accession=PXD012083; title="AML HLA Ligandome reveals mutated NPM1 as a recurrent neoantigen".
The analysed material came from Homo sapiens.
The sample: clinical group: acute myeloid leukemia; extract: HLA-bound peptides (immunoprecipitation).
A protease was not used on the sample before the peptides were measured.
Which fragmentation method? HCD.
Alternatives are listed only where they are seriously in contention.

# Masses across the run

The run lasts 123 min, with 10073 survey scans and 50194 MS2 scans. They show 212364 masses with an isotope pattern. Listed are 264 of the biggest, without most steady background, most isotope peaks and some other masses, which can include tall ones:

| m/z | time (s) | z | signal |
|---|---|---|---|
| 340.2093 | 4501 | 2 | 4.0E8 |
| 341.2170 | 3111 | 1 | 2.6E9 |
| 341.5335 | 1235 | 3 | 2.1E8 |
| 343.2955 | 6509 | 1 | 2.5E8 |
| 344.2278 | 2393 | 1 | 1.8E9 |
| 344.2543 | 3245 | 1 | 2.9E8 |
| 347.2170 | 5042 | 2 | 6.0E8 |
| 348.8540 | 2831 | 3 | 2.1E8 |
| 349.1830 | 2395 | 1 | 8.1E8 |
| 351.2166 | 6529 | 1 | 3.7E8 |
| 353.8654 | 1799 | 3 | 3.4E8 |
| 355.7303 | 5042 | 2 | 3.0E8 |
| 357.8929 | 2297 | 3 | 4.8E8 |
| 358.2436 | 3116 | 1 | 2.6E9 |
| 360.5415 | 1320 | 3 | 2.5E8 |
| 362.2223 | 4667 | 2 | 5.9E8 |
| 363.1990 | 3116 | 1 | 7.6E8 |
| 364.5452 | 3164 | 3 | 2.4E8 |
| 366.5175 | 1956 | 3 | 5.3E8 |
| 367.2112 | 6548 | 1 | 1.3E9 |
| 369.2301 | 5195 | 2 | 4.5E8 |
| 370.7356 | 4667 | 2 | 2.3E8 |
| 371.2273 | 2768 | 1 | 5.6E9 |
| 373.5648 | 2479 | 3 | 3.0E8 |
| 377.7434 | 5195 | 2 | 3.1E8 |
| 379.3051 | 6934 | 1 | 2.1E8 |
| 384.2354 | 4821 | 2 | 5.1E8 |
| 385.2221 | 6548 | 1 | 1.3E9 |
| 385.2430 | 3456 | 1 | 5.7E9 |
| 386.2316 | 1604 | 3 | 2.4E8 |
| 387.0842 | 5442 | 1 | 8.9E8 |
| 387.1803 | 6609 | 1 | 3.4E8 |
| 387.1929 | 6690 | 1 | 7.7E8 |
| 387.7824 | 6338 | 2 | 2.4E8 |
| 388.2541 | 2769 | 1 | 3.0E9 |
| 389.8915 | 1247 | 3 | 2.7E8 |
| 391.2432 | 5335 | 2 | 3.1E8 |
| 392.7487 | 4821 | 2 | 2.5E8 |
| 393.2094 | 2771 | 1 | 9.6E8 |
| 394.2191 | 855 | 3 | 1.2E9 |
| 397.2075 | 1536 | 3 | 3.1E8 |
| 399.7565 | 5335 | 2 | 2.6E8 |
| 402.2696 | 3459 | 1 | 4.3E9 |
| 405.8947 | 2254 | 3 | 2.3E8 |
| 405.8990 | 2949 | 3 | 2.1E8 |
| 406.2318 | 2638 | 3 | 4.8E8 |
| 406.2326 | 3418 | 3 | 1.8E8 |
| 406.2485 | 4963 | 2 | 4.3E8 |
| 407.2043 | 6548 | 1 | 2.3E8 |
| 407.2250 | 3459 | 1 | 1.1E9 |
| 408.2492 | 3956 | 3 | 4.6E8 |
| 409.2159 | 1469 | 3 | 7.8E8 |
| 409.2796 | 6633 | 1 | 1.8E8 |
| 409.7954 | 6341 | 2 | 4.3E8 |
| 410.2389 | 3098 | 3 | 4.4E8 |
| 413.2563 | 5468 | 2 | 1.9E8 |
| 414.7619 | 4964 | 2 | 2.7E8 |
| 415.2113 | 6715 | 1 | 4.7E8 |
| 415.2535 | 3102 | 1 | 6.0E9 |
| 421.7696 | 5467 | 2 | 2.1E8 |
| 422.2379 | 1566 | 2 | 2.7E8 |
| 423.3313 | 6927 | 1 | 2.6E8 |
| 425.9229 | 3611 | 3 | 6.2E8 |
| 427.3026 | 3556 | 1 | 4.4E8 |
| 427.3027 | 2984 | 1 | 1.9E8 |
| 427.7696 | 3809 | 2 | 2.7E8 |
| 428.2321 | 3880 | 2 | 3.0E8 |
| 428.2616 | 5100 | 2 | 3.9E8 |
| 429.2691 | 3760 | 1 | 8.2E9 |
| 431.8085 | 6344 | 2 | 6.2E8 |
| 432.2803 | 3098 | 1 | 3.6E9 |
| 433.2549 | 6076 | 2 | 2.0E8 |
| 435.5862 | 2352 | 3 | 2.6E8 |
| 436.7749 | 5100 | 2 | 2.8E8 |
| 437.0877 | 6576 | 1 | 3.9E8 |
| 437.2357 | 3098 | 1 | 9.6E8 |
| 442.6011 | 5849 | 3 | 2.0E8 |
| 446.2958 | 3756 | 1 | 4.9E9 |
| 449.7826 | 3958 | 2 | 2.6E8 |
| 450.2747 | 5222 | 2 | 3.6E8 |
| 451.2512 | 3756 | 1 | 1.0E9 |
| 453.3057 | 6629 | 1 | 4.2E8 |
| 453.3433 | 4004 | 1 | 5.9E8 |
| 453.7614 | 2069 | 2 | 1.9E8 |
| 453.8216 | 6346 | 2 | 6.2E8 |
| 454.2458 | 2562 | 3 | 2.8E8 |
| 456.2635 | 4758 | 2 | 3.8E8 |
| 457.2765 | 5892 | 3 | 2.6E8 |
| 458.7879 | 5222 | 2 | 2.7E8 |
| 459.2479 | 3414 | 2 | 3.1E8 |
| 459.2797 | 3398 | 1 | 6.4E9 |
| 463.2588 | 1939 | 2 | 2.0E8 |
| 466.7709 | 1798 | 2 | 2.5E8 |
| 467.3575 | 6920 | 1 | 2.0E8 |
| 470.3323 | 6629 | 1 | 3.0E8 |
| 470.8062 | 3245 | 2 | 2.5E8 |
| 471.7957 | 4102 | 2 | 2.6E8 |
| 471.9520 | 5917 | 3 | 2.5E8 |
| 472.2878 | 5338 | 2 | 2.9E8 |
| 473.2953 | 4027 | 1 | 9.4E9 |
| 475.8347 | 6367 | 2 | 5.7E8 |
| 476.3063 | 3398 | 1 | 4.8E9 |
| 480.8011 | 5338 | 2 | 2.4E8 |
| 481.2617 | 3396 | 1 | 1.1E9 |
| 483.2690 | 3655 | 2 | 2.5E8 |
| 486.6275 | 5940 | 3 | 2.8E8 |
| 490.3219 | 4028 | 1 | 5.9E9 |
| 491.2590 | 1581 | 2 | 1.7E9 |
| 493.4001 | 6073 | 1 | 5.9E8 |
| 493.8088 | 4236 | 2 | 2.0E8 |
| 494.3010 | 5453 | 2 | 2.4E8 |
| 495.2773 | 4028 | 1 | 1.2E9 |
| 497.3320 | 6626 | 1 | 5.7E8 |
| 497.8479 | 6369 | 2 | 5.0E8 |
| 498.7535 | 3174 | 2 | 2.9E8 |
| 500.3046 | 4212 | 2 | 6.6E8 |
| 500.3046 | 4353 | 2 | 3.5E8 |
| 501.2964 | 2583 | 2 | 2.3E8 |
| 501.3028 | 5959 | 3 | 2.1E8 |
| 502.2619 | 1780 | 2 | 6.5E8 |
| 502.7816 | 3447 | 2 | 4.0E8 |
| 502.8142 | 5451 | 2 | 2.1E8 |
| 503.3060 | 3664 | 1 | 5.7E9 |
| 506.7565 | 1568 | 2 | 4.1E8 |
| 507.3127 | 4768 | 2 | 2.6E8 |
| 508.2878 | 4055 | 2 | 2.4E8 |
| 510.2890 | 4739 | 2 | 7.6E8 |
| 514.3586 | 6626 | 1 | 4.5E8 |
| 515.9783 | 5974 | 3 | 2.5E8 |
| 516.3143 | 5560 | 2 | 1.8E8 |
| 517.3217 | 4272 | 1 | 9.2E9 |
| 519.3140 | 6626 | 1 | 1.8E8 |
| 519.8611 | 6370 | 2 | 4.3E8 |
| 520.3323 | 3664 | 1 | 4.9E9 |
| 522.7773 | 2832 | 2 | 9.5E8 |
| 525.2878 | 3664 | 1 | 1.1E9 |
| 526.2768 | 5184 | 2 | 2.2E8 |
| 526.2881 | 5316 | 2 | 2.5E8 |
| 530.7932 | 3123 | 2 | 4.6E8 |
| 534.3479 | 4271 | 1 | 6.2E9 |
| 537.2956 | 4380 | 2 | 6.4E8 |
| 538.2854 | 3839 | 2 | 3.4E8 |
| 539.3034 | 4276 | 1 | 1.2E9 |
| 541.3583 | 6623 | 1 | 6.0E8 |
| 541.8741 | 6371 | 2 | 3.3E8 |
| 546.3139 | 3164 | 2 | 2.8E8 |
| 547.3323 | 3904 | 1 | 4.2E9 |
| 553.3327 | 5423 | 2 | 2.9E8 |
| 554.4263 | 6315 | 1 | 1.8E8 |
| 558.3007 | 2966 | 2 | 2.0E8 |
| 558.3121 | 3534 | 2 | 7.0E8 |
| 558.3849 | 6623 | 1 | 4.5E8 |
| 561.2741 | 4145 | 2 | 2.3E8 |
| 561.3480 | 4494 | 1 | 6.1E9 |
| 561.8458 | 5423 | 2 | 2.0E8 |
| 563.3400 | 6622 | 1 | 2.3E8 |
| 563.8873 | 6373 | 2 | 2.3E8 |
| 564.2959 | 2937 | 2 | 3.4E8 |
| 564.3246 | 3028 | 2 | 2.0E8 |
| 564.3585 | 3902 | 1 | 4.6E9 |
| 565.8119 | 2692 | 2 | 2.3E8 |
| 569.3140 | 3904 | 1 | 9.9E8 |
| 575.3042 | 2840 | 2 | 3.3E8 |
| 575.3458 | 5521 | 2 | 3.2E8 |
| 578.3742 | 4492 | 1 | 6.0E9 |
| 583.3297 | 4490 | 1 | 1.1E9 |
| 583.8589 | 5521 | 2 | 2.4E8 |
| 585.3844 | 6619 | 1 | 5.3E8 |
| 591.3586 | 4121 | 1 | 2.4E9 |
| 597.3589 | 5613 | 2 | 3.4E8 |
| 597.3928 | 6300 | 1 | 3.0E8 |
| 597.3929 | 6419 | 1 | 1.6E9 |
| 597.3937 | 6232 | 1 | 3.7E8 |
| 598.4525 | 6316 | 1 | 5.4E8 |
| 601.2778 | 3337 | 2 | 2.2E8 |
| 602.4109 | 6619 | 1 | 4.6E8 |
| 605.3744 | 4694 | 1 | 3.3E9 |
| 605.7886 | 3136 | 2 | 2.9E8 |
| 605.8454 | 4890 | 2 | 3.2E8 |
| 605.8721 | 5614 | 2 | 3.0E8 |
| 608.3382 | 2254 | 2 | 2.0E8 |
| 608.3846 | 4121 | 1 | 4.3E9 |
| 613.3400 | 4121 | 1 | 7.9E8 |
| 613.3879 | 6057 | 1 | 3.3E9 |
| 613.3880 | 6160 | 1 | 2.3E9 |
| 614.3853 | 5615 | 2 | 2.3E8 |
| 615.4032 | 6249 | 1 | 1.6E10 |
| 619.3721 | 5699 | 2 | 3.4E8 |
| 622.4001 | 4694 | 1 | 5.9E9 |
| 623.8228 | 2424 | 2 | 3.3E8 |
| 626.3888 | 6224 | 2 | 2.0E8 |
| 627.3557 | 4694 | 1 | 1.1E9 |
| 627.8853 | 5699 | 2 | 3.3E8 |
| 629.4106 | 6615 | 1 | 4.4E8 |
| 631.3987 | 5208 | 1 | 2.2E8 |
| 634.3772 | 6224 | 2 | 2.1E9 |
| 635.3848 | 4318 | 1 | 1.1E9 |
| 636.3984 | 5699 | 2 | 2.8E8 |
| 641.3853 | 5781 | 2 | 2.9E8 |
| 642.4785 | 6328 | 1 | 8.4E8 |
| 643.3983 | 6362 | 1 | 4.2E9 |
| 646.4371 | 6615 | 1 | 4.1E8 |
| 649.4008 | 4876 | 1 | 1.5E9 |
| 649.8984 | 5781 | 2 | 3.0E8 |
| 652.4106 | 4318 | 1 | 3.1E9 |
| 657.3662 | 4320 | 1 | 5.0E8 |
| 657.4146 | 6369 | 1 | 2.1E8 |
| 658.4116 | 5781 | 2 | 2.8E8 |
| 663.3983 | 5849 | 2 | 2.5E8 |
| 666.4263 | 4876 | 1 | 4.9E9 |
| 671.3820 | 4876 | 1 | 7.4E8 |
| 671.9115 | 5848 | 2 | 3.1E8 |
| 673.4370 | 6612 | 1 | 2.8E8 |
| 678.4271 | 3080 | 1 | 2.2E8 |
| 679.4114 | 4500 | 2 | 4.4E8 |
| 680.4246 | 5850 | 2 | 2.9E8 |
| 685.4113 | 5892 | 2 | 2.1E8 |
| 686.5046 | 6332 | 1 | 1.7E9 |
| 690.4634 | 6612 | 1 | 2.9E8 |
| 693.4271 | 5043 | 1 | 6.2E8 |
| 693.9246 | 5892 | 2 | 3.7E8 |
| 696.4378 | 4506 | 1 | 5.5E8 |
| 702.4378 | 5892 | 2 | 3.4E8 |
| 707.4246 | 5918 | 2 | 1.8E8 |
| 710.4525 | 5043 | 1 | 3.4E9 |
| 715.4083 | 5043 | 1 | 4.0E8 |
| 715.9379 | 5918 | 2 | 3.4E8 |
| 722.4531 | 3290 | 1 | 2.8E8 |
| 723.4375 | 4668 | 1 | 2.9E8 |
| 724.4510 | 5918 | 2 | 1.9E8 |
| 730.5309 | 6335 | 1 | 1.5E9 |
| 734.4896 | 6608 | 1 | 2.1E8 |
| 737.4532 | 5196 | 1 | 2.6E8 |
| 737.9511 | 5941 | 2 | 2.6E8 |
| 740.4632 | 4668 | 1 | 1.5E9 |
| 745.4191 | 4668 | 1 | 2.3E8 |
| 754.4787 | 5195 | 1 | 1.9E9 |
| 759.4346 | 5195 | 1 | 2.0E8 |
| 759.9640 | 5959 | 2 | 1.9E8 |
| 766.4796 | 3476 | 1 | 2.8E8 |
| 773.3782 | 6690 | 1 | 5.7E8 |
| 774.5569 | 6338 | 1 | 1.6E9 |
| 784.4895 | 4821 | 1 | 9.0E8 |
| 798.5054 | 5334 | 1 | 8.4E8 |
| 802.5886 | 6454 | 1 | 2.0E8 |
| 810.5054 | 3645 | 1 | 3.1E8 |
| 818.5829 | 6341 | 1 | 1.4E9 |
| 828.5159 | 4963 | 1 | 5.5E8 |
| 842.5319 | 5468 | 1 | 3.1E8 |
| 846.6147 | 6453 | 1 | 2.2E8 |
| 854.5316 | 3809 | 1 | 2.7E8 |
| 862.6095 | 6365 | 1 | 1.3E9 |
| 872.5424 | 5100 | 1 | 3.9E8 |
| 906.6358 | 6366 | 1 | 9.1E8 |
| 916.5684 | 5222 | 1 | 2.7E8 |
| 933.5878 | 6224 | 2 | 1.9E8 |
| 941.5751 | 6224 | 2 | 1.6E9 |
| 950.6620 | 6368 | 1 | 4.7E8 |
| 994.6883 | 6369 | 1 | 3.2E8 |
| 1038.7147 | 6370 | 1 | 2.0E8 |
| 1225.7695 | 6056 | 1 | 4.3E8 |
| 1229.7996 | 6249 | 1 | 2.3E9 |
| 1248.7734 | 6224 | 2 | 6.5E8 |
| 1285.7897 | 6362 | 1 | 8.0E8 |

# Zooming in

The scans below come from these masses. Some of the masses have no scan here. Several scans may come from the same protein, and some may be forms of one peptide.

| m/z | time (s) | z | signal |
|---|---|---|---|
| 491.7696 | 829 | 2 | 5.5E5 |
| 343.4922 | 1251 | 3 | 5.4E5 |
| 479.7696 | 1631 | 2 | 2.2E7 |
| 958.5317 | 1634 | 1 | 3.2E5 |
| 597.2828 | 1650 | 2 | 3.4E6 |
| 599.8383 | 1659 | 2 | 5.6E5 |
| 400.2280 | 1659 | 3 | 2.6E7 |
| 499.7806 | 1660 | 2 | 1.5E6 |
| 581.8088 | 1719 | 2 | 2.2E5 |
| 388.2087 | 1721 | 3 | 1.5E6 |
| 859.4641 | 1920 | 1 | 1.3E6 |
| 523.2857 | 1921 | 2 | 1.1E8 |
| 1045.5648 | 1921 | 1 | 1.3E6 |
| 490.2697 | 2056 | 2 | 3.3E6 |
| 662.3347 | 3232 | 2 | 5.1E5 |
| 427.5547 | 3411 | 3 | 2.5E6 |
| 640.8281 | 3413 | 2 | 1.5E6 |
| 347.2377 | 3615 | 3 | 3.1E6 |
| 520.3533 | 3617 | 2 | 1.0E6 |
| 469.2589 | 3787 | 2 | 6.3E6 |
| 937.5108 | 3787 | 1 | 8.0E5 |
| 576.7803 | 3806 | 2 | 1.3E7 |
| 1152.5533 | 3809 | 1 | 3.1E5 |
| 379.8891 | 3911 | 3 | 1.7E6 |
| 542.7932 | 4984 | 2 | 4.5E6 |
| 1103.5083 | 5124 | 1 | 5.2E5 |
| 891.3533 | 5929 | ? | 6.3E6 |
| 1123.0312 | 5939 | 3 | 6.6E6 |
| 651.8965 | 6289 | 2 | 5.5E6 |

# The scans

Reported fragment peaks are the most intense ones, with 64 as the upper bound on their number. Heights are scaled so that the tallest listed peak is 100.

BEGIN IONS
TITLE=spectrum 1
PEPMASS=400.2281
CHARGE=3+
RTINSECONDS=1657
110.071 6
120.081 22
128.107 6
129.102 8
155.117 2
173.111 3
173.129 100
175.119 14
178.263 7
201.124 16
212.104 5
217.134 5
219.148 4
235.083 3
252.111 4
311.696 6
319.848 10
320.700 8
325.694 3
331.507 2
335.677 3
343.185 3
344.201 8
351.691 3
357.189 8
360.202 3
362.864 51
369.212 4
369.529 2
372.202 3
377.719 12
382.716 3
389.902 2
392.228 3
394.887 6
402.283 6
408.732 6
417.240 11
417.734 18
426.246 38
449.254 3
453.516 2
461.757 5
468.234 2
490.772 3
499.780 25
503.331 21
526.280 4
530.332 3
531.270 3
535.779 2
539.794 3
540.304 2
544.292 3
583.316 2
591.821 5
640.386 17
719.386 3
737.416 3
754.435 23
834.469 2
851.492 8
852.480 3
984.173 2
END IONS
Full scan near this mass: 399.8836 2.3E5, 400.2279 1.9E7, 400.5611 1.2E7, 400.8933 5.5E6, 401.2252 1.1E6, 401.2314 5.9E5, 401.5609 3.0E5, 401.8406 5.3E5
Top hit: TVFPNHTVKR (0.99)
Labelled peaks:
- 175.119: y1
- 402.283: y3
- 503.331: y4
- 640.386: y5
- 320.700: y5^2+
- 754.435: y6
- 377.719: y6^2+
- 851.492: y7
- 426.246: y7^2+
- 499.780: y8^2+
- 201.124: b2
- 311.696: y5-H2O^2+
- 369.212: y6-NH3^2+
- 834.469: y7-NH3
- 417.240: y7-H2O^2+
- 417.734: y7-NH3^2+
- 490.772: y8-H2O^2+
- 540.304: y9-H2O^2+
- 173.129: a2
- 212.104: int PN
- 252.111: int NH
- 344.201: int VFP
- 110.071: Imm-H
- 120.081: Imm-F

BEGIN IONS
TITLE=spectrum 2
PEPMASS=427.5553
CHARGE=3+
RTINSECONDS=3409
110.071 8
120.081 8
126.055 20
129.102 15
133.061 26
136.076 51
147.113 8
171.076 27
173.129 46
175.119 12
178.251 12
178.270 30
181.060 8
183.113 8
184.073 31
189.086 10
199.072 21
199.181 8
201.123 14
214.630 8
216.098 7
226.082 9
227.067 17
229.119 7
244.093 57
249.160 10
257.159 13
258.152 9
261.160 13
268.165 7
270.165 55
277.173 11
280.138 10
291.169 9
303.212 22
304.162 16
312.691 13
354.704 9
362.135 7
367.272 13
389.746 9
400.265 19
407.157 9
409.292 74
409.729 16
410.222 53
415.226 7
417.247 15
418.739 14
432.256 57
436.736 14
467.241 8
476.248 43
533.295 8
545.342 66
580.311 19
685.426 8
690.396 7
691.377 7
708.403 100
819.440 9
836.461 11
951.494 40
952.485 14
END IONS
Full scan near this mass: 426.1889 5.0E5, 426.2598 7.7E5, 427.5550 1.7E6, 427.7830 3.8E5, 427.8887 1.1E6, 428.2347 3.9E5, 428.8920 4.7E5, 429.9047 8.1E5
Top hit: ESIDQYIERK (0.99)
Labelled peaks:
- 147.113: y1
- 303.212: y2
- 432.256: y3
- 545.342: y4
- 708.403: y5
- 354.704: y5^2+
- 836.461: y6
- 418.739: y6^2+
- 951.494: y7
- 476.248: y7^2+
- 129.102: y1-H2O
- 415.226: y3-NH3
- 690.396: y5-H2O
- 691.377: y5-NH3
- 819.440: y6-NH3
- 409.729: y6-H2O^2+
- 410.222: y6-NH3^2+
- 467.241: y7-H2O^2+
- 199.072: b2-H2O
- 189.086: a2
- 173.129: int SI-CO
- 183.113: int SI-H2O
- 201.123: int SI
- 216.098: int DQ-CO
- 229.119: int ID
- 244.093: int DQ
- 407.157: int DQY
- 136.076: Imm-Y

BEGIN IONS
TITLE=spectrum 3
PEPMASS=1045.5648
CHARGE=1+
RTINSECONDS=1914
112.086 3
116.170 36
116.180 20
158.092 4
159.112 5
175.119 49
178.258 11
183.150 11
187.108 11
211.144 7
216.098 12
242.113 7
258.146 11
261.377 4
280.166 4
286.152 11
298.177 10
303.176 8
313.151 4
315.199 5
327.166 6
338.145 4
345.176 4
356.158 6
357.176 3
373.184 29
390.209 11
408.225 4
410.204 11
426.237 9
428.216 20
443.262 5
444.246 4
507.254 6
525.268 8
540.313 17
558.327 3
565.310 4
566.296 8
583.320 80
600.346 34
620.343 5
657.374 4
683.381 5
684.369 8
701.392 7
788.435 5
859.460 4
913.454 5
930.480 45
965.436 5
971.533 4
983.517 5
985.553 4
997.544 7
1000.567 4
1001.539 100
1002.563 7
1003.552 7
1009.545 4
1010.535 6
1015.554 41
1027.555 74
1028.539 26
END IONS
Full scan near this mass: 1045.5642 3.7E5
Top hit: SVASTPISQR (0.99)
Labelled peaks:
- 175.119: y1
- 303.176: y2
- 390.209: y3
- 600.346: y5
- 701.392: y6
- 788.435: y7
- 859.460: y8
- 187.108: b2
- 258.146: b3
- 345.176: b4
- 583.320: y5-NH3
- 683.381: y6-H2O
- 684.369: y6-NH3
- 428.216: b5-H2O
- 525.268: b6-H2O
- 159.112: a2
- 1027.555: parent-H2O
- 1028.539: parent-NH3
- 183.150: int PI-CO
- 211.144: int PI
- 216.098: int SQ
- 280.166: int PIS-H2O
- 298.177: int PIS
- 357.176: int ASTP
- 426.237: int PISQ
- 112.086: Imm-R-NH3

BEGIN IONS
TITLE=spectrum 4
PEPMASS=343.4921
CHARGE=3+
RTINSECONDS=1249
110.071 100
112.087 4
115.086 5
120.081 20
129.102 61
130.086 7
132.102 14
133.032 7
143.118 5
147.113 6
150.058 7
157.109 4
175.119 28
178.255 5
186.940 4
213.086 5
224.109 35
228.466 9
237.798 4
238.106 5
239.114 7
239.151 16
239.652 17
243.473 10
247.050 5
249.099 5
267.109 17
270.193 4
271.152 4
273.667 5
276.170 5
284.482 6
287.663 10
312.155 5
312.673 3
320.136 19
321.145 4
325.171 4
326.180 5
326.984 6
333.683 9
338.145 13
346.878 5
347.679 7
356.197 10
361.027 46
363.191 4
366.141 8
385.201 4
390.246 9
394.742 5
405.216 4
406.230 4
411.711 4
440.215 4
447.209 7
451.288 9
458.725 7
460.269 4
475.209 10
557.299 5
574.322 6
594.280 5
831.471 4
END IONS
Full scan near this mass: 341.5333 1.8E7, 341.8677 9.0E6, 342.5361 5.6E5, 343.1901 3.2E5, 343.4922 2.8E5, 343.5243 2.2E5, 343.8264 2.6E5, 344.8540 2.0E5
Top hit: HEAHFKEM (0.95)
Labelled peaks:
- 150.058: y1
- 267.109: b2
- 338.145: b3
- 475.209: b4
- 238.106: b4^2+
- 440.215: b7^2+
- 249.099: b2-H2O
- 320.136: b3-H2O
- 239.114: a2
- 447.209: a4
- 405.216: int FKE
- 110.071: Imm-H
- 120.081: Imm-F

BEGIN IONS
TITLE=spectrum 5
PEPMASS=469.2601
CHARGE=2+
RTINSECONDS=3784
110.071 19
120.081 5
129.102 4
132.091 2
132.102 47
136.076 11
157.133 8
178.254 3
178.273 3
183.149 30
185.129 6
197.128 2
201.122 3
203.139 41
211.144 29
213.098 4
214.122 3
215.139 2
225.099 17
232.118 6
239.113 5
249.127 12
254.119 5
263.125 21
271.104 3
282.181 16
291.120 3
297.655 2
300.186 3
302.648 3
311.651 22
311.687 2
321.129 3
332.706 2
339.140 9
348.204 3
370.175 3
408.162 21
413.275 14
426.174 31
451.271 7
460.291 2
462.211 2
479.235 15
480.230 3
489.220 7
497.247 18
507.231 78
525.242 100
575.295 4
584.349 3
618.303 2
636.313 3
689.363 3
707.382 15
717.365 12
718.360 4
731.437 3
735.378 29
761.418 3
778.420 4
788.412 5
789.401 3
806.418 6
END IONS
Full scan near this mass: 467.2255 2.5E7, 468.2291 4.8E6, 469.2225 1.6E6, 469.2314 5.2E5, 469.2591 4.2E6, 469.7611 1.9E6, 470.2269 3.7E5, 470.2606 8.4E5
Top hit: HSNSVPLAL (0.99)
Labelled peaks:
- 132.102: y1
- 203.139: y2
- 413.275: y4
- 225.099: b2
- 339.140: b3
- 426.174: b4
- 525.242: b5
- 263.125: b5^2+
- 311.651: b6^2+
- 735.378: b7
- 806.418: b8
- 185.129: y2-H2O
- 321.129: b3-H2O
- 408.162: b4-H2O
- 507.231: b5-H2O
- 254.119: b5-H2O^2+
- 302.648: b6-H2O^2+
- 717.365: b7-H2O
- 718.360: b7-NH3
- 788.412: b8-H2O
- 497.247: a5
- 707.382: a7
- 778.420: a8
- 183.149: int PL-CO
- 197.128: int VP
- 211.144: int PL
- 282.181: int PLA
- 110.071: Imm-H

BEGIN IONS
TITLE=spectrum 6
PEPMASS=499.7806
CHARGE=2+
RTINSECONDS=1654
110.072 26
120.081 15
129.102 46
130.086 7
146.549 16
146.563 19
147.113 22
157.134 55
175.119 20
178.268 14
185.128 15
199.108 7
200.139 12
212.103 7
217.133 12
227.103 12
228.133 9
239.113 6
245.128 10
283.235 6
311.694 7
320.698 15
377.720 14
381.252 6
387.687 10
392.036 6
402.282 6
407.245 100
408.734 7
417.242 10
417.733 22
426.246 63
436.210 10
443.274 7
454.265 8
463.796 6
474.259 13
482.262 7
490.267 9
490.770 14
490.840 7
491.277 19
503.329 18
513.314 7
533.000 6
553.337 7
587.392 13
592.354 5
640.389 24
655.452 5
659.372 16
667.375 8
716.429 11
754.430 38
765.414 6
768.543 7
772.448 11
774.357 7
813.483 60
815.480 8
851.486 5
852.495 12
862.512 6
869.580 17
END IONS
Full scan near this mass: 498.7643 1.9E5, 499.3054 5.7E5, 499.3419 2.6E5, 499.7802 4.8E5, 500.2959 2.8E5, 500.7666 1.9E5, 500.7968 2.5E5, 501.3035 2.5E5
Relative to scan 1, this peptide measures about 200.12 Da lighter. Shared peaks include that scan's y3, y4, y5, y5^2+, y6, y6^2+, y7 and y7^2+.
Top hit: FPNHTVKR (0.98)
Labelled peaks:
- 175.119: y1
- 402.282: y3
- 503.329: y4
- 640.389: y5
- 320.698: y5^2+
- 754.430: y6
- 377.720: y6^2+
- 851.486: y7
- 426.246: y7^2+
- 245.128: b2
- 311.694: y5-H2O^2+
- 417.242: y7-H2O^2+
- 417.733: y7-NH3^2+
- 217.133: a2
- 490.770: parent-H2O^2+
- 110.072: Imm-H
- 120.081: Imm-F

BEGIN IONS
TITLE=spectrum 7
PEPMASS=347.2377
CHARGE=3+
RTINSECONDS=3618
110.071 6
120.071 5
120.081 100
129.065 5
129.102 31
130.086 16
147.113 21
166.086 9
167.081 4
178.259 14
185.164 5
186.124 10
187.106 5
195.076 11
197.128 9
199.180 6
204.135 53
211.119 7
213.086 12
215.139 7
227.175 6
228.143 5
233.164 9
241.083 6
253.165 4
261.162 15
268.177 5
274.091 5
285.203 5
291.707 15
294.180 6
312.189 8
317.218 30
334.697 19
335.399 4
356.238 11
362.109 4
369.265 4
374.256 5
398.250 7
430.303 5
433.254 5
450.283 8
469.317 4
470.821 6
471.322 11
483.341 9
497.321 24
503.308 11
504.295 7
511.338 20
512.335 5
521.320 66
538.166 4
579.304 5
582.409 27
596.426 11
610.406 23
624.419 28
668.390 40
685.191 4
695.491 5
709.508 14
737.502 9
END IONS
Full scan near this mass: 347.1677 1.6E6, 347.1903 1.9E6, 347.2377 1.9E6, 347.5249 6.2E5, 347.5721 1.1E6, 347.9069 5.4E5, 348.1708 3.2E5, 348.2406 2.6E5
Top hit: VLRAGLLLGK (0.99)
Labelled peaks:
- 147.113: y1
- 204.135: y2
- 317.218: y3
- 430.303: y4
- 470.821: y9^2+
- 369.265: b3
- 497.321: b5
- 610.406: b6
- 129.102: y1-H2O
- 130.086: y1-NH3
- 186.124: y2-H2O
- 187.106: y2-NH3
- 185.164: a2
- 582.409: a6
- 398.250: int LRAG

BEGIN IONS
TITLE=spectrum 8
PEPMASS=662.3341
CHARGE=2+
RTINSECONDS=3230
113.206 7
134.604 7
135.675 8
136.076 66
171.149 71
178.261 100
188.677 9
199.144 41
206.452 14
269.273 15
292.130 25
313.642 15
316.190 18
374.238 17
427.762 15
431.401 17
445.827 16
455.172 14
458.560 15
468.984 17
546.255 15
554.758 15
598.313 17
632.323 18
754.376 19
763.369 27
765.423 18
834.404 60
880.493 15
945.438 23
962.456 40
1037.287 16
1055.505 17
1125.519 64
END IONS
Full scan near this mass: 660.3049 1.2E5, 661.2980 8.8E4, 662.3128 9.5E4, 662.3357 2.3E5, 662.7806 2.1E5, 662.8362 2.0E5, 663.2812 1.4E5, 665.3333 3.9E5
Top hit: VVYQAMEEVQK (0.99)
Labelled peaks:
- 374.238: y3
- 632.323: y5
- 763.369: y6
- 834.404: y7
- 962.456: y8
- 1125.519: y9
- 199.144: b2
- 945.438: y8-NH3
- 171.149: a2
- 292.130: int YQ
- 136.076: Imm-Y

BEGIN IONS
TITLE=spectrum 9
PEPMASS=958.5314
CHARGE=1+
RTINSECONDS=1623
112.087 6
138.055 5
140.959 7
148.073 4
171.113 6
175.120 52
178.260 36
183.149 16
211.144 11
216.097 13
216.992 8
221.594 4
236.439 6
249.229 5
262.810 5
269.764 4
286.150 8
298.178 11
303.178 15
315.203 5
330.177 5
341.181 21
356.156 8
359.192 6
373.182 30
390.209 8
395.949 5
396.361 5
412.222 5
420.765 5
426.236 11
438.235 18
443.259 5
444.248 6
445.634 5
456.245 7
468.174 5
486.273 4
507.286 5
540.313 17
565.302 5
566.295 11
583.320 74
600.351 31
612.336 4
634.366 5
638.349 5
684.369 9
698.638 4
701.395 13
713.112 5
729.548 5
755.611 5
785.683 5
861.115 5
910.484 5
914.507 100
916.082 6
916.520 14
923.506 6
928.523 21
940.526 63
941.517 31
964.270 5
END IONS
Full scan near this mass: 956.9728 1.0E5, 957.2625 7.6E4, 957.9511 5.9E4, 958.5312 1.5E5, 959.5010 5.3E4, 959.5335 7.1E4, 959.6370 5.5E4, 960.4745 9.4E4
Against scan 3, the neutral mass is about 87.03 Da lighter. Shared peaks include scan 3's y1, y2, y3, y5 and y6. Moved by the same mass: that scan's b3 to 171.113 (b2 here).
Top hit: VASTPISQR (0.99)
Labelled peaks:
- 175.120: y1
- 303.178: y2
- 390.209: y3
- 600.351: y5
- 701.395: y6
- 171.113: b2
- 359.192: b4
- 456.245: b5
- 486.273: y4-NH3
- 583.320: y5-NH3
- 684.369: y6-NH3
- 341.181: b4-H2O
- 438.235: b5-H2O
- 638.349: b7-H2O
- 940.526: parent-H2O
- 183.149: int PI-CO
- 211.144: int PI
- 216.097: int SQ
- 298.178: int PIS
- 426.236: int PISQ
- 112.087: Imm-R-NH3

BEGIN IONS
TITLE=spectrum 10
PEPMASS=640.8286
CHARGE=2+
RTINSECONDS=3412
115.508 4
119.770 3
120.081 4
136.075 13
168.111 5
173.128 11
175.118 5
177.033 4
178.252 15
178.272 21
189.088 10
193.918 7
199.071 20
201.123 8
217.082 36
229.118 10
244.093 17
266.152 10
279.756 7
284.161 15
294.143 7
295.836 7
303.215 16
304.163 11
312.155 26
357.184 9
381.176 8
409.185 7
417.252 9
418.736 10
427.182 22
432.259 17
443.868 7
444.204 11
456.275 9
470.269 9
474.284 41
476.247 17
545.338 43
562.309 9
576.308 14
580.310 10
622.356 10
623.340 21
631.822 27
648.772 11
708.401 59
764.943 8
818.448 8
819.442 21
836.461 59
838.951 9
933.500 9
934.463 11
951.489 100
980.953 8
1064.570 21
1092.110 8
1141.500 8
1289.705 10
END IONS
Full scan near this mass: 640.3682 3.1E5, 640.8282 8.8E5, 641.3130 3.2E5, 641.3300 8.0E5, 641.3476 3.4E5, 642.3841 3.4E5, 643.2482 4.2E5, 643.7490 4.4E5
The same neutral mass as scan 2, in a different charge state and at about the same time. The peaks in common include that scan's y2, y3, y4, y5, y6, y6^2+, y7 and y7^2+.
Top hit: ESIDQYIERK (0.99)
Labelled peaks:
- 303.215: y2
- 432.259: y3
- 545.338: y4
- 708.401: y5
- 836.461: y6
- 418.736: y6^2+
- 951.489: y7
- 476.247: y7^2+
- 1064.570: y8
- 576.308: y9^2+
- 217.082: b2
- 818.448: y6-H2O
- 819.442: y6-NH3
- 934.463: y7-NH3
- 199.071: b2-H2O
- 312.155: b3-H2O
- 427.182: b4-H2O
- 189.088: a2
- 631.822: parent-H2O^2+
- 173.128: int SI-CO
- 201.123: int SI
- 229.118: int ID
- 244.093: int DQ
- 136.075: Imm-Y

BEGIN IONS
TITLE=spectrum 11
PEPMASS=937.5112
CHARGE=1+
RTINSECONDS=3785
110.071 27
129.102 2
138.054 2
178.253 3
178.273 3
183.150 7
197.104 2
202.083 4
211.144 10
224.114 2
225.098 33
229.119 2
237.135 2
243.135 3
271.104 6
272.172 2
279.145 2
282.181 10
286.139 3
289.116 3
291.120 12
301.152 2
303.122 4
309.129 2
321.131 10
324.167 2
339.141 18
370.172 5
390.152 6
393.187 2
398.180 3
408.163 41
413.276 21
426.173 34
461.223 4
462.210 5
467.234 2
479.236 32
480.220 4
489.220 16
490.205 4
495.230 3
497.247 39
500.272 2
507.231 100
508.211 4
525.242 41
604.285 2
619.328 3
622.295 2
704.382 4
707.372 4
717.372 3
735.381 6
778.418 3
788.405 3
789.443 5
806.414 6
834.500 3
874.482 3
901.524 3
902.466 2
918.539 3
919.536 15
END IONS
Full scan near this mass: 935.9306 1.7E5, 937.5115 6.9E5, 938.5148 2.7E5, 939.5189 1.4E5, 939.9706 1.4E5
The same neutral mass as scan 5, at another charge and at about the same time. Shared peaks include that scan's b2, b3, b4, b5, b7, b8 and y4.
Top hit: HSNSVPLAL (0.99)
Labelled peaks:
- 413.276: y4
- 225.098: b2
- 339.141: b3
- 426.173: b4
- 525.242: b5
- 622.295: b6
- 735.381: b7
- 806.414: b8
- 408.163: b4-H2O
- 507.231: b5-H2O
- 508.211: b5-NH3
- 604.285: b6-H2O
- 717.372: b7-H2O
- 788.405: b8-H2O
- 197.104: a2
- 398.180: a4
- 497.247: a5
- 778.418: a8
- 183.150: int PL-CO
- 202.083: int SN
- 211.144: int PL
- 271.104: int SNS-H2O
- 282.181: int PLA
- 289.116: int SNS
- 301.152: int NSV
- 110.071: Imm-H

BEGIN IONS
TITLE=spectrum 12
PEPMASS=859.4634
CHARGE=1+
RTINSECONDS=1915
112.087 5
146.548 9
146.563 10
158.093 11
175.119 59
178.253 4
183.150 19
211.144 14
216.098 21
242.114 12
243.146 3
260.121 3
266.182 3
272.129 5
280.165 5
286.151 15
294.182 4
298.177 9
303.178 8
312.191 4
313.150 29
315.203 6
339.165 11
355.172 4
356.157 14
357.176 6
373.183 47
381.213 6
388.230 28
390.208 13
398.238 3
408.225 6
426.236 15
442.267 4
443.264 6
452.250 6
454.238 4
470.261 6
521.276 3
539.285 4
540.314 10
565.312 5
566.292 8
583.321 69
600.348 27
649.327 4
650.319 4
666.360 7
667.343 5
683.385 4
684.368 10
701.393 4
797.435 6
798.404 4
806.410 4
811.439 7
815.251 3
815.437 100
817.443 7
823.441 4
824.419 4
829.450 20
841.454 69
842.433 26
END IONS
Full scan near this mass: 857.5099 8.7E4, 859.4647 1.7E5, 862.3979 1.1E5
Relative to scan 9, the neutral mass is about 99.07 Da lighter. Shared peaks include that scan's y1, y2, y3, y5 and y6. Shifted by that mass: that scan's b4 to 260.121 (b3 here), b5 to 357.176 (b4 here).
Top hit: ASTPISQR (0.99)
Labelled peaks:
- 175.119: y1
- 303.178: y2
- 390.208: y3
- 600.348: y5
- 701.393: y6
- 260.121: b3
- 357.176: b4
- 470.261: b5
- 583.321: y5-NH3
- 683.385: y6-H2O
- 684.368: y6-NH3
- 339.165: b4-H2O
- 452.250: b5-H2O
- 539.285: b6-H2O
- 667.343: b7-H2O
- 442.267: a5
- 841.454: parent-H2O
- 842.433: parent-NH3
- 280.165: int PIS-H2O
- 294.182: int TPI-H2O
- 298.177: int PIS
- 312.191: int TPI
- 426.236: int PISQ
- 112.087: Imm-R-NH3

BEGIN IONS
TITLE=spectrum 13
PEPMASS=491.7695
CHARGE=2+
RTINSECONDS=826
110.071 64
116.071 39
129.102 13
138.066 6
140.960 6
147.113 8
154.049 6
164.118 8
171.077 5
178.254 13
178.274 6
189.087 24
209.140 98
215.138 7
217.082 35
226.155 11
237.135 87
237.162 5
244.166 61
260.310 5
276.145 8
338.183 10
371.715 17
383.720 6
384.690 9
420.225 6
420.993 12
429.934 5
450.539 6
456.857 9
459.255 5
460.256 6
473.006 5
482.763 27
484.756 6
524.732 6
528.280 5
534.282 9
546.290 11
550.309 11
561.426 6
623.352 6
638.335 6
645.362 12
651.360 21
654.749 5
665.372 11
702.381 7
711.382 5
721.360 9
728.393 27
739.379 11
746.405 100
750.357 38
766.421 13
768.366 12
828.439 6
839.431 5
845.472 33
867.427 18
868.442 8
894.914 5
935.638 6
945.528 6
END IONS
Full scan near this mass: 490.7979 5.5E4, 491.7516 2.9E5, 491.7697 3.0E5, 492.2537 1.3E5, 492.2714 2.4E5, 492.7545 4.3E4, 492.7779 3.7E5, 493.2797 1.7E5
Top hit: HVTVSGGTPK (0.99)
Labelled peaks:
- 147.113: y1
- 244.166: y2
- 459.255: y5
- 546.290: y6
- 645.362: y7
- 746.405: y8
- 845.472: y9
- 237.135: b2
- 338.183: b3
- 739.379: b8
- 129.102: y1-H2O
- 226.155: y2-H2O
- 528.280: y6-H2O
- 728.393: y8-H2O
- 721.360: b8-H2O
- 209.140: a2
- 711.382: a8
- 482.763: parent-H2O^2+
- 110.071: Imm-H

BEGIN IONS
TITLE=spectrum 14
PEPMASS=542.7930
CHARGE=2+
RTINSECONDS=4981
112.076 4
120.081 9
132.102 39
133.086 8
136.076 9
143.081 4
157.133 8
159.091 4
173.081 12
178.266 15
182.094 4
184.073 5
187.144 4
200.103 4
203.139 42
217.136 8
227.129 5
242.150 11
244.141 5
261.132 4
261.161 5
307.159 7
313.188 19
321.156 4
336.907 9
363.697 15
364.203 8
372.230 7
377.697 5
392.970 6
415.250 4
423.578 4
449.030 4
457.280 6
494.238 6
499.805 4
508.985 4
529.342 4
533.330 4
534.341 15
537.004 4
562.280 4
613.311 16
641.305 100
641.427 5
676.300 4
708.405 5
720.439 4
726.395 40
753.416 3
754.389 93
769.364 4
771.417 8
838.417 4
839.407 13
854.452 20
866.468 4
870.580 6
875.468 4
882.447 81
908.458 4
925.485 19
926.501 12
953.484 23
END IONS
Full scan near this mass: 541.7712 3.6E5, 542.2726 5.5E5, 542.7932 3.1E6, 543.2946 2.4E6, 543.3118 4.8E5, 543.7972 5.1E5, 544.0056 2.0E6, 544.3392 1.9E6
Top hit: SRYSFIQAL (0.99)
Labelled peaks:
- 132.102: y1
- 203.139: y2
- 244.141: b2
- 494.238: b4
- 641.305: b5
- 321.156: b5^2+
- 754.389: b6
- 377.697: b6^2+
- 882.447: b7
- 953.484: b8
- 313.188: y3-H2O
- 613.311: a5
- 726.395: a6
- 854.452: a7
- 925.485: a8
- 200.103: int QA
- 242.150: int IQ
- 261.161: int FI
- 120.081: Imm-F
- 136.076: Imm-Y

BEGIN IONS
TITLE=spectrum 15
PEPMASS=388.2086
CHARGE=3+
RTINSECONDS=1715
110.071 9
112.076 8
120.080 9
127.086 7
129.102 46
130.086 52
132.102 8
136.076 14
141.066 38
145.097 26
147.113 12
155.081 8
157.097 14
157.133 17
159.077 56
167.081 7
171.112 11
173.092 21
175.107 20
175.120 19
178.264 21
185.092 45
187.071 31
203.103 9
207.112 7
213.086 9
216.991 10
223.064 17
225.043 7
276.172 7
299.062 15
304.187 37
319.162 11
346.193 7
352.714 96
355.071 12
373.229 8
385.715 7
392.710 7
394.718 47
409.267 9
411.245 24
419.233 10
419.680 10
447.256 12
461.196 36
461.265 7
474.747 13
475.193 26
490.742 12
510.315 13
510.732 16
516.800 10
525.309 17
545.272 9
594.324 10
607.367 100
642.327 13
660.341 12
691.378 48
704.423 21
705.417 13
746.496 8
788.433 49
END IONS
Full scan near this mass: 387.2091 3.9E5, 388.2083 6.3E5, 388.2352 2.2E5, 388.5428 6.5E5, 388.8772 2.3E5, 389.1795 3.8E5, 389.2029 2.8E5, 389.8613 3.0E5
Top hit: TTATPPFKGDK (0.99)
Labelled peaks:
- 147.113: y1
- 319.162: y3
- 447.256: y4
- 594.324: y5
- 691.378: y6
- 346.193: y6^2+
- 788.433: y7
- 394.718: y7^2+
- 203.103: b2
- 129.102: y1-H2O
- 130.086: y1-NH3
- 385.715: y7-H2O^2+
- 185.092: b2-H2O
- 175.107: a2
- 545.272: int PFKGD
- 642.327: int PPFKGD
- 120.080: Imm-F

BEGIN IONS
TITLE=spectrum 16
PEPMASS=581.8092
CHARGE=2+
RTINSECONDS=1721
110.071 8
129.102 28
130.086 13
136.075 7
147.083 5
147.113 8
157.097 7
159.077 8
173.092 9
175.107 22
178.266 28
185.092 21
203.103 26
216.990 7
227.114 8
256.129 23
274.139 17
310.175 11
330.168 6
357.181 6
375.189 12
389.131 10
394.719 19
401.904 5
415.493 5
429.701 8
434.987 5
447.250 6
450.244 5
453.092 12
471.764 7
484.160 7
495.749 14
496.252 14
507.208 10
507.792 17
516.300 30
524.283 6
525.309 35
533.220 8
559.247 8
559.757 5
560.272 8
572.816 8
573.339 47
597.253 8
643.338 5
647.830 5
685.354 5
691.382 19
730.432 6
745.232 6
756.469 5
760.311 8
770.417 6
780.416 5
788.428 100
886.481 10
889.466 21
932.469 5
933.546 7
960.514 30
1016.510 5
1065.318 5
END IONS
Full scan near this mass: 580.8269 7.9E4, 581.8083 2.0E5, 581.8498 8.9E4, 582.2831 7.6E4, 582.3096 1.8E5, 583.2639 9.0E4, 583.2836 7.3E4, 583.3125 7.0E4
Same neutral mass as scan 15, in a different charge state and at about the same time. Shared peaks include scan 15's b2, y1, y4, y6, y7 and y7^2+.
Top hit: TTATPPFKGDK (0.99)
Labelled peaks:
- 147.113: y1
- 447.250: y4
- 691.382: y6
- 788.428: y7
- 394.719: y7^2+
- 889.466: y8
- 960.514: y9
- 203.103: b2
- 274.139: b3
- 375.189: b4
- 1016.510: b10
- 129.102: y1-H2O
- 130.086: y1-NH3
- 770.417: y7-H2O
- 185.092: b2-H2O
- 256.129: b3-H2O
- 357.181: b4-H2O
- 175.107: a2
- 173.092: int TA

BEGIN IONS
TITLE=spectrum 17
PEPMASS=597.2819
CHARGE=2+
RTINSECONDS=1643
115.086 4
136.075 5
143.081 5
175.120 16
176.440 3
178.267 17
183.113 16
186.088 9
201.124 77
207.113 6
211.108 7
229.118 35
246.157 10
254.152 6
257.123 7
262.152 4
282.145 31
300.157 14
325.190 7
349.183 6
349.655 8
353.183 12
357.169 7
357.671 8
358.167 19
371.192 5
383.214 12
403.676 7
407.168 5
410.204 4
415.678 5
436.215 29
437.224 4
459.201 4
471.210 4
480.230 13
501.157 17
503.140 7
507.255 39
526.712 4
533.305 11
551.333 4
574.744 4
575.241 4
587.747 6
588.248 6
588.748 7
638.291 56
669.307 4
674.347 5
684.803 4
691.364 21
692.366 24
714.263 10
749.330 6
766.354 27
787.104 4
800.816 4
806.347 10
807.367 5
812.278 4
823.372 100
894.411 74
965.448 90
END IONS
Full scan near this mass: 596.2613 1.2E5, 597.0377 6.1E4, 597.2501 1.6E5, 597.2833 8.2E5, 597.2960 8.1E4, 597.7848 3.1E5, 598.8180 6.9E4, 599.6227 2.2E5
Top hit: EVAAGQMASSSR (0.99)
Labelled peaks:
- 175.120: y1
- 262.152: y2
- 349.183: y3
- 436.215: y4
- 507.255: y5
- 638.291: y6
- 766.354: y7
- 823.372: y8
- 894.411: y9
- 965.448: y10
- 229.118: b2
- 300.157: b3
- 371.192: b4
- 749.330: y7-NH3
- 806.347: y8-NH3
- 403.676: y8-NH3^2+
- 211.108: b2-H2O
- 282.145: b3-H2O
- 353.183: b4-H2O
- 410.204: b5-H2O
- 669.307: b7-H2O
- 201.124: a2
- 115.086: int AA-CO
- 143.081: int AA
- 186.088: int GQ
- 257.123: int AGQ

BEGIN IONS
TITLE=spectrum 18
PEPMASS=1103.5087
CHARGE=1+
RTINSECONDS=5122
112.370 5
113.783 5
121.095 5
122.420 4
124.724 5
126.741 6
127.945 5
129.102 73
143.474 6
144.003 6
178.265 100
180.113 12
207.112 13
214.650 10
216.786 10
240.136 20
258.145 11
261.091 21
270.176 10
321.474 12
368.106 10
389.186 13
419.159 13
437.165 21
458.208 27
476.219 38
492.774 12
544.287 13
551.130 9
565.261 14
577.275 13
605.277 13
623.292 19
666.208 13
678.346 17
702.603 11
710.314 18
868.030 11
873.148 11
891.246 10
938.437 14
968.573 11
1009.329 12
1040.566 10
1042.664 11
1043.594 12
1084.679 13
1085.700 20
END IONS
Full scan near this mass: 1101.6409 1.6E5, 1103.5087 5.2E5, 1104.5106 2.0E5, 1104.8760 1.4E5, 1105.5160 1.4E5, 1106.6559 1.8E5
Top hit: MEKSFSDLF (0.99)
Labelled peaks:
- 261.091: b2
- 389.186: b3
- 476.219: b4
- 623.292: b5
- 710.314: b6
- 938.437: b8
- 458.208: b4-H2O
- 605.277: b5-H2O
- 437.165: int SFSD

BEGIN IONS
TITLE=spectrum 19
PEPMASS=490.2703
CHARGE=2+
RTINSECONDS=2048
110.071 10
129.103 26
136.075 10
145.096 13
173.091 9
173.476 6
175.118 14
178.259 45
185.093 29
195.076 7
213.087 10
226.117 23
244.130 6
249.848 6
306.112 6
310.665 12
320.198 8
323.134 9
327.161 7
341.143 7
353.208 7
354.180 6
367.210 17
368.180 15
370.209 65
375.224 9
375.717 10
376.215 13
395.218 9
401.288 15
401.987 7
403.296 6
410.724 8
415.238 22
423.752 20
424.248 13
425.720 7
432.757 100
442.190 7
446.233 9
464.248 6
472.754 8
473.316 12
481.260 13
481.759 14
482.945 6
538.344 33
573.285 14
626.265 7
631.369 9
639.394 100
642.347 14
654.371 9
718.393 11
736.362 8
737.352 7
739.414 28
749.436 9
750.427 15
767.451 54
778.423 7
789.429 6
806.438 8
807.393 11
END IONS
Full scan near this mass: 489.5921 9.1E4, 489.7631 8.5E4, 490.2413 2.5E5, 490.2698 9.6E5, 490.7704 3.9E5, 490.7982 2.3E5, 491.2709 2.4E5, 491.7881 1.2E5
Top hit: DPQTHRIL (0.95)
Labelled peaks:
- 401.288: y3
- 538.344: y4
- 639.394: y5
- 320.198: y5^2+
- 767.451: y6
- 432.757: y7^2+
- 213.087: b2
- 341.143: b3
- 442.190: b4
- 368.180: b6^2+
- 749.436: y6-H2O
- 750.427: y6-NH3
- 375.224: y6-H2O^2+
- 375.717: y6-NH3^2+
- 423.752: y7-H2O^2+
- 424.248: y7-NH3^2+
- 195.076: b2-H2O
- 323.134: b3-H2O
- 185.093: a2
- 481.260: parent-H2O^2+
- 481.759: parent-NH3^2+
- 226.117: int PQ
- 395.218: int THR
- 110.071: Imm-H

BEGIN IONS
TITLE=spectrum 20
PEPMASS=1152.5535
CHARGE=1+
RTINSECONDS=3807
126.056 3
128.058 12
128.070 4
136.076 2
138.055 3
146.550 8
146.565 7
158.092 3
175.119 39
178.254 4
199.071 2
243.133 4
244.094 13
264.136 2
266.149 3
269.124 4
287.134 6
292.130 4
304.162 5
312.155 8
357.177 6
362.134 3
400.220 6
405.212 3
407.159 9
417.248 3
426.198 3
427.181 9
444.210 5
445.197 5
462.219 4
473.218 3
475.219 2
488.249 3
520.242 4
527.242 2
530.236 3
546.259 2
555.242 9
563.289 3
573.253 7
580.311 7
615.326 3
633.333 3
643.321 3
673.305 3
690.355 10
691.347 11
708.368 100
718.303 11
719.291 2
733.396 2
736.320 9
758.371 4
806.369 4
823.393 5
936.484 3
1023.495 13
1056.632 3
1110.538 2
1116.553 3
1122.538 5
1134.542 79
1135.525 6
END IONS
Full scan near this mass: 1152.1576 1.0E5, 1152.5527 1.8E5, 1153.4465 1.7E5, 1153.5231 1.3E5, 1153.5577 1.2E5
Against scan 10, the neutral mass is about 128.10 Da lighter. Moved by the same mass: scan 10's y2 to 175.119 (y1 here), y3 to 304.162 (y2 here), y4 to 417.248 (y3 here), y5 to 580.311 (y4 here), y6 to 708.368 (y5 here).
Top hit: ESIDQYIER (0.99)
Labelled peaks:
- 175.119: y1
- 304.162: y2
- 417.248: y3
- 580.311: y4
- 708.368: y5
- 823.393: y6
- 936.484: y7
- 1023.495: y8
- 445.197: b4
- 573.253: b5
- 736.320: b6
- 563.289: y4-NH3
- 690.355: y5-H2O
- 691.347: y5-NH3
- 806.369: y6-NH3
- 427.181: b4-H2O
- 555.242: b5-H2O
- 718.303: b6-H2O
- 719.291: b6-NH3
- 1134.542: parent-H2O
- 1135.525: parent-NH3
- 243.133: int IE
- 244.094: int DQ
- 264.136: int QY-CO
- 292.130: int QY
- 357.177: int IDQ
- 405.212: int QYI
- 407.159: int DQY
- 444.210: int SIDQ
- 520.242: int IDQY
- 136.076: Imm-Y

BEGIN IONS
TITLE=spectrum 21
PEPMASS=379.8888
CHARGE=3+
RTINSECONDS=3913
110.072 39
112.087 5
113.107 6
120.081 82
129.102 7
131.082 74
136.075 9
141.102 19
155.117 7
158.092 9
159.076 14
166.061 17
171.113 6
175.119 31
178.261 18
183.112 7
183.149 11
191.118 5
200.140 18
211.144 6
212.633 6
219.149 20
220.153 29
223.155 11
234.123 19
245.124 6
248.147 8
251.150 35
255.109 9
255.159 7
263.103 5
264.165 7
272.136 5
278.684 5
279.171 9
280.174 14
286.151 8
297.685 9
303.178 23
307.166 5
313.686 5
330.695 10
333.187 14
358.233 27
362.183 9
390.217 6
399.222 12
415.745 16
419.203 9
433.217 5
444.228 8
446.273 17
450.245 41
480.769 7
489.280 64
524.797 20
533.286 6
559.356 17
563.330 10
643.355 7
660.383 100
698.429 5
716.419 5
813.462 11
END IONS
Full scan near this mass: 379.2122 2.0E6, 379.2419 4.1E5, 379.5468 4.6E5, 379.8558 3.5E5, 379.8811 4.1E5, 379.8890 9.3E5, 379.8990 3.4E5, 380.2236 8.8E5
Top hit: NLLHPIFQR (0.99)
Labelled peaks:
- 175.119: y1
- 303.178: y2
- 450.245: y3
- 563.330: y4
- 660.383: y5
- 330.695: y5^2+
- 399.222: y6^2+
- 158.092: y1-NH3
- 286.151: y2-NH3
- 433.217: y3-NH3
- 643.355: y5-NH3
- 200.140: a2
- 110.072: Imm-H
- 112.087: Imm-R-NH3
- 120.081: Imm-F

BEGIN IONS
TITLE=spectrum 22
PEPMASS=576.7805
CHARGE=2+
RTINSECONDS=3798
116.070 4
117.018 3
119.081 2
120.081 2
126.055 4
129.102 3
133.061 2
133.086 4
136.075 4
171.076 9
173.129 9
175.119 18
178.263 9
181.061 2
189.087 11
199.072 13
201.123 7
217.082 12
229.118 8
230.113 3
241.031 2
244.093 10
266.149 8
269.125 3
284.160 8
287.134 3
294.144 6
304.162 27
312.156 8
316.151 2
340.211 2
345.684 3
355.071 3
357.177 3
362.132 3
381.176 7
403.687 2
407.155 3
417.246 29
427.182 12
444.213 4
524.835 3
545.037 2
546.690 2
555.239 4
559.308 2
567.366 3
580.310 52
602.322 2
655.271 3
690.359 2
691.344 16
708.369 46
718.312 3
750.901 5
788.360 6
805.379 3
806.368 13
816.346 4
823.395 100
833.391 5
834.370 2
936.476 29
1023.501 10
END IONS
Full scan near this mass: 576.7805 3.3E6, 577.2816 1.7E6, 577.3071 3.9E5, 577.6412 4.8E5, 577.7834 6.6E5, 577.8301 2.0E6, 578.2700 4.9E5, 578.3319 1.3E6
The same neutral mass as scan 20, in a different charge state and at about the same time. Recurring here: that scan's y1, y2, y3, y4, y5, y6 and y7.
Top hit: ESIDQYIER (0.99)
Labelled peaks:
- 175.119: y1
- 304.162: y2
- 417.246: y3
- 580.310: y4
- 708.369: y5
- 823.395: y6
- 936.476: y7
- 217.082: b2
- 287.134: y2-NH3
- 690.359: y5-H2O
- 691.344: y5-NH3
- 345.684: y5-H2O^2+
- 805.379: y6-H2O
- 806.368: y6-NH3
- 403.687: y6-NH3^2+
- 199.072: b2-H2O
- 312.156: b3-H2O
- 427.182: b4-H2O
- 555.239: b5-H2O
- 718.312: b6-H2O
- 189.087: a2
- 173.129: int SI-CO
- 201.123: int SI
- 229.118: int ID
- 244.093: int DQ
- 316.151: int SID
- 357.177: int IDQ
- 407.155: int DQY
- 136.075: Imm-Y

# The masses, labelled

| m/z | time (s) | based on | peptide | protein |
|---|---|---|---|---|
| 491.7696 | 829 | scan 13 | HVTVSGGTPK | NUSAP1 |
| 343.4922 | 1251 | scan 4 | HEAHFKEM | NUSAP1 |
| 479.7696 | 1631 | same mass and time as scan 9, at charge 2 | VASTPISQR | NUSAP1 |
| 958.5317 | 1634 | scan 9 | VASTPISQR | NUSAP1 |
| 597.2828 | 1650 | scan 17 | EVAAGQMASSSR | TACC3 |
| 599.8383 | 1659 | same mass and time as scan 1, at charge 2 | TVFPNHTVKR | ARID2 |
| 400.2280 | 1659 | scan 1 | TVFPNHTVKR | ARID2 |
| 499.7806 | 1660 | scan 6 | FPNHTVKR | ARID2 |
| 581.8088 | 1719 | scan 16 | TTATPPFKGDK | ARID2 |
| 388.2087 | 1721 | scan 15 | TTATPPFKGDK | ARID2 |
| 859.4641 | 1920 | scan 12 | ASTPISQR | NUSAP1 |
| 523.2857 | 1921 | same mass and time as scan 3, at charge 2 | SVASTPISQR | NUSAP1 |
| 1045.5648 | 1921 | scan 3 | SVASTPISQR | NUSAP1 |
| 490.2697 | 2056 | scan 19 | DPQTHRIL | TACC3 |
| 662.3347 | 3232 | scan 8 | VVYQAMEEVQK | TACC3 |
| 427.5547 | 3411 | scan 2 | ESIDQYIERK | NUSAP1 |
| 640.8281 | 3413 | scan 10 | ESIDQYIERK | NUSAP1 |
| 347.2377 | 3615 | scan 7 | VLRAGLLLGK | ALKBH6 |
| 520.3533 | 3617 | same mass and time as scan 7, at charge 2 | VLRAGLLLGK | ALKBH6 |
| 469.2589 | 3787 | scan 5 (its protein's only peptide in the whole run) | HSNSVPLAL | PAN3 (rests on one peptide) |
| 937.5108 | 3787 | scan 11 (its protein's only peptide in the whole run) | HSNSVPLAL | PAN3 (rests on one peptide) |
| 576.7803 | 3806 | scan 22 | ESIDQYIER | NUSAP1 |
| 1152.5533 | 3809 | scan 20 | ESIDQYIER | NUSAP1 |
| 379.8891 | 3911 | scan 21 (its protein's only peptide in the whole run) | NLLHPIFQR | BLTP3B (rests on one peptide) |
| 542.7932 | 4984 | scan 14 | SRYSFIQAL | NUP205 |
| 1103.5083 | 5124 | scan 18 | MEKSFSDLF | TACC3 |
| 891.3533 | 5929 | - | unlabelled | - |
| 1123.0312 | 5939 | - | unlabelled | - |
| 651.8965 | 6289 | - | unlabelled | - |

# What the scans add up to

- Scans 1, 6, 15 and 16: 3 peptides of AT-rich interactive domain-containing protein 2 (ARID2, Q68CP9). These scans cover residues 573-582 and 1231-1241 of its 1835 residues.
- Scans 2, 3, 4, 9, 10, 12, 13, 20 and 22: 7 peptides of Nucleolar and spindle-associated protein 1 (NUSAP1, Q9BXS6). These scans cover residues 189-206, 240-249 and 307-316 of its 441 residues.
- Scans 8, 17, 18 and 19: 4 peptides of Transforming acidic coiled-coil-containing protein 3 (TACC3, Q9Y6A5). These scans cover residues 63-70, 321-332, 682-692 and 718-726 of its 838 residues.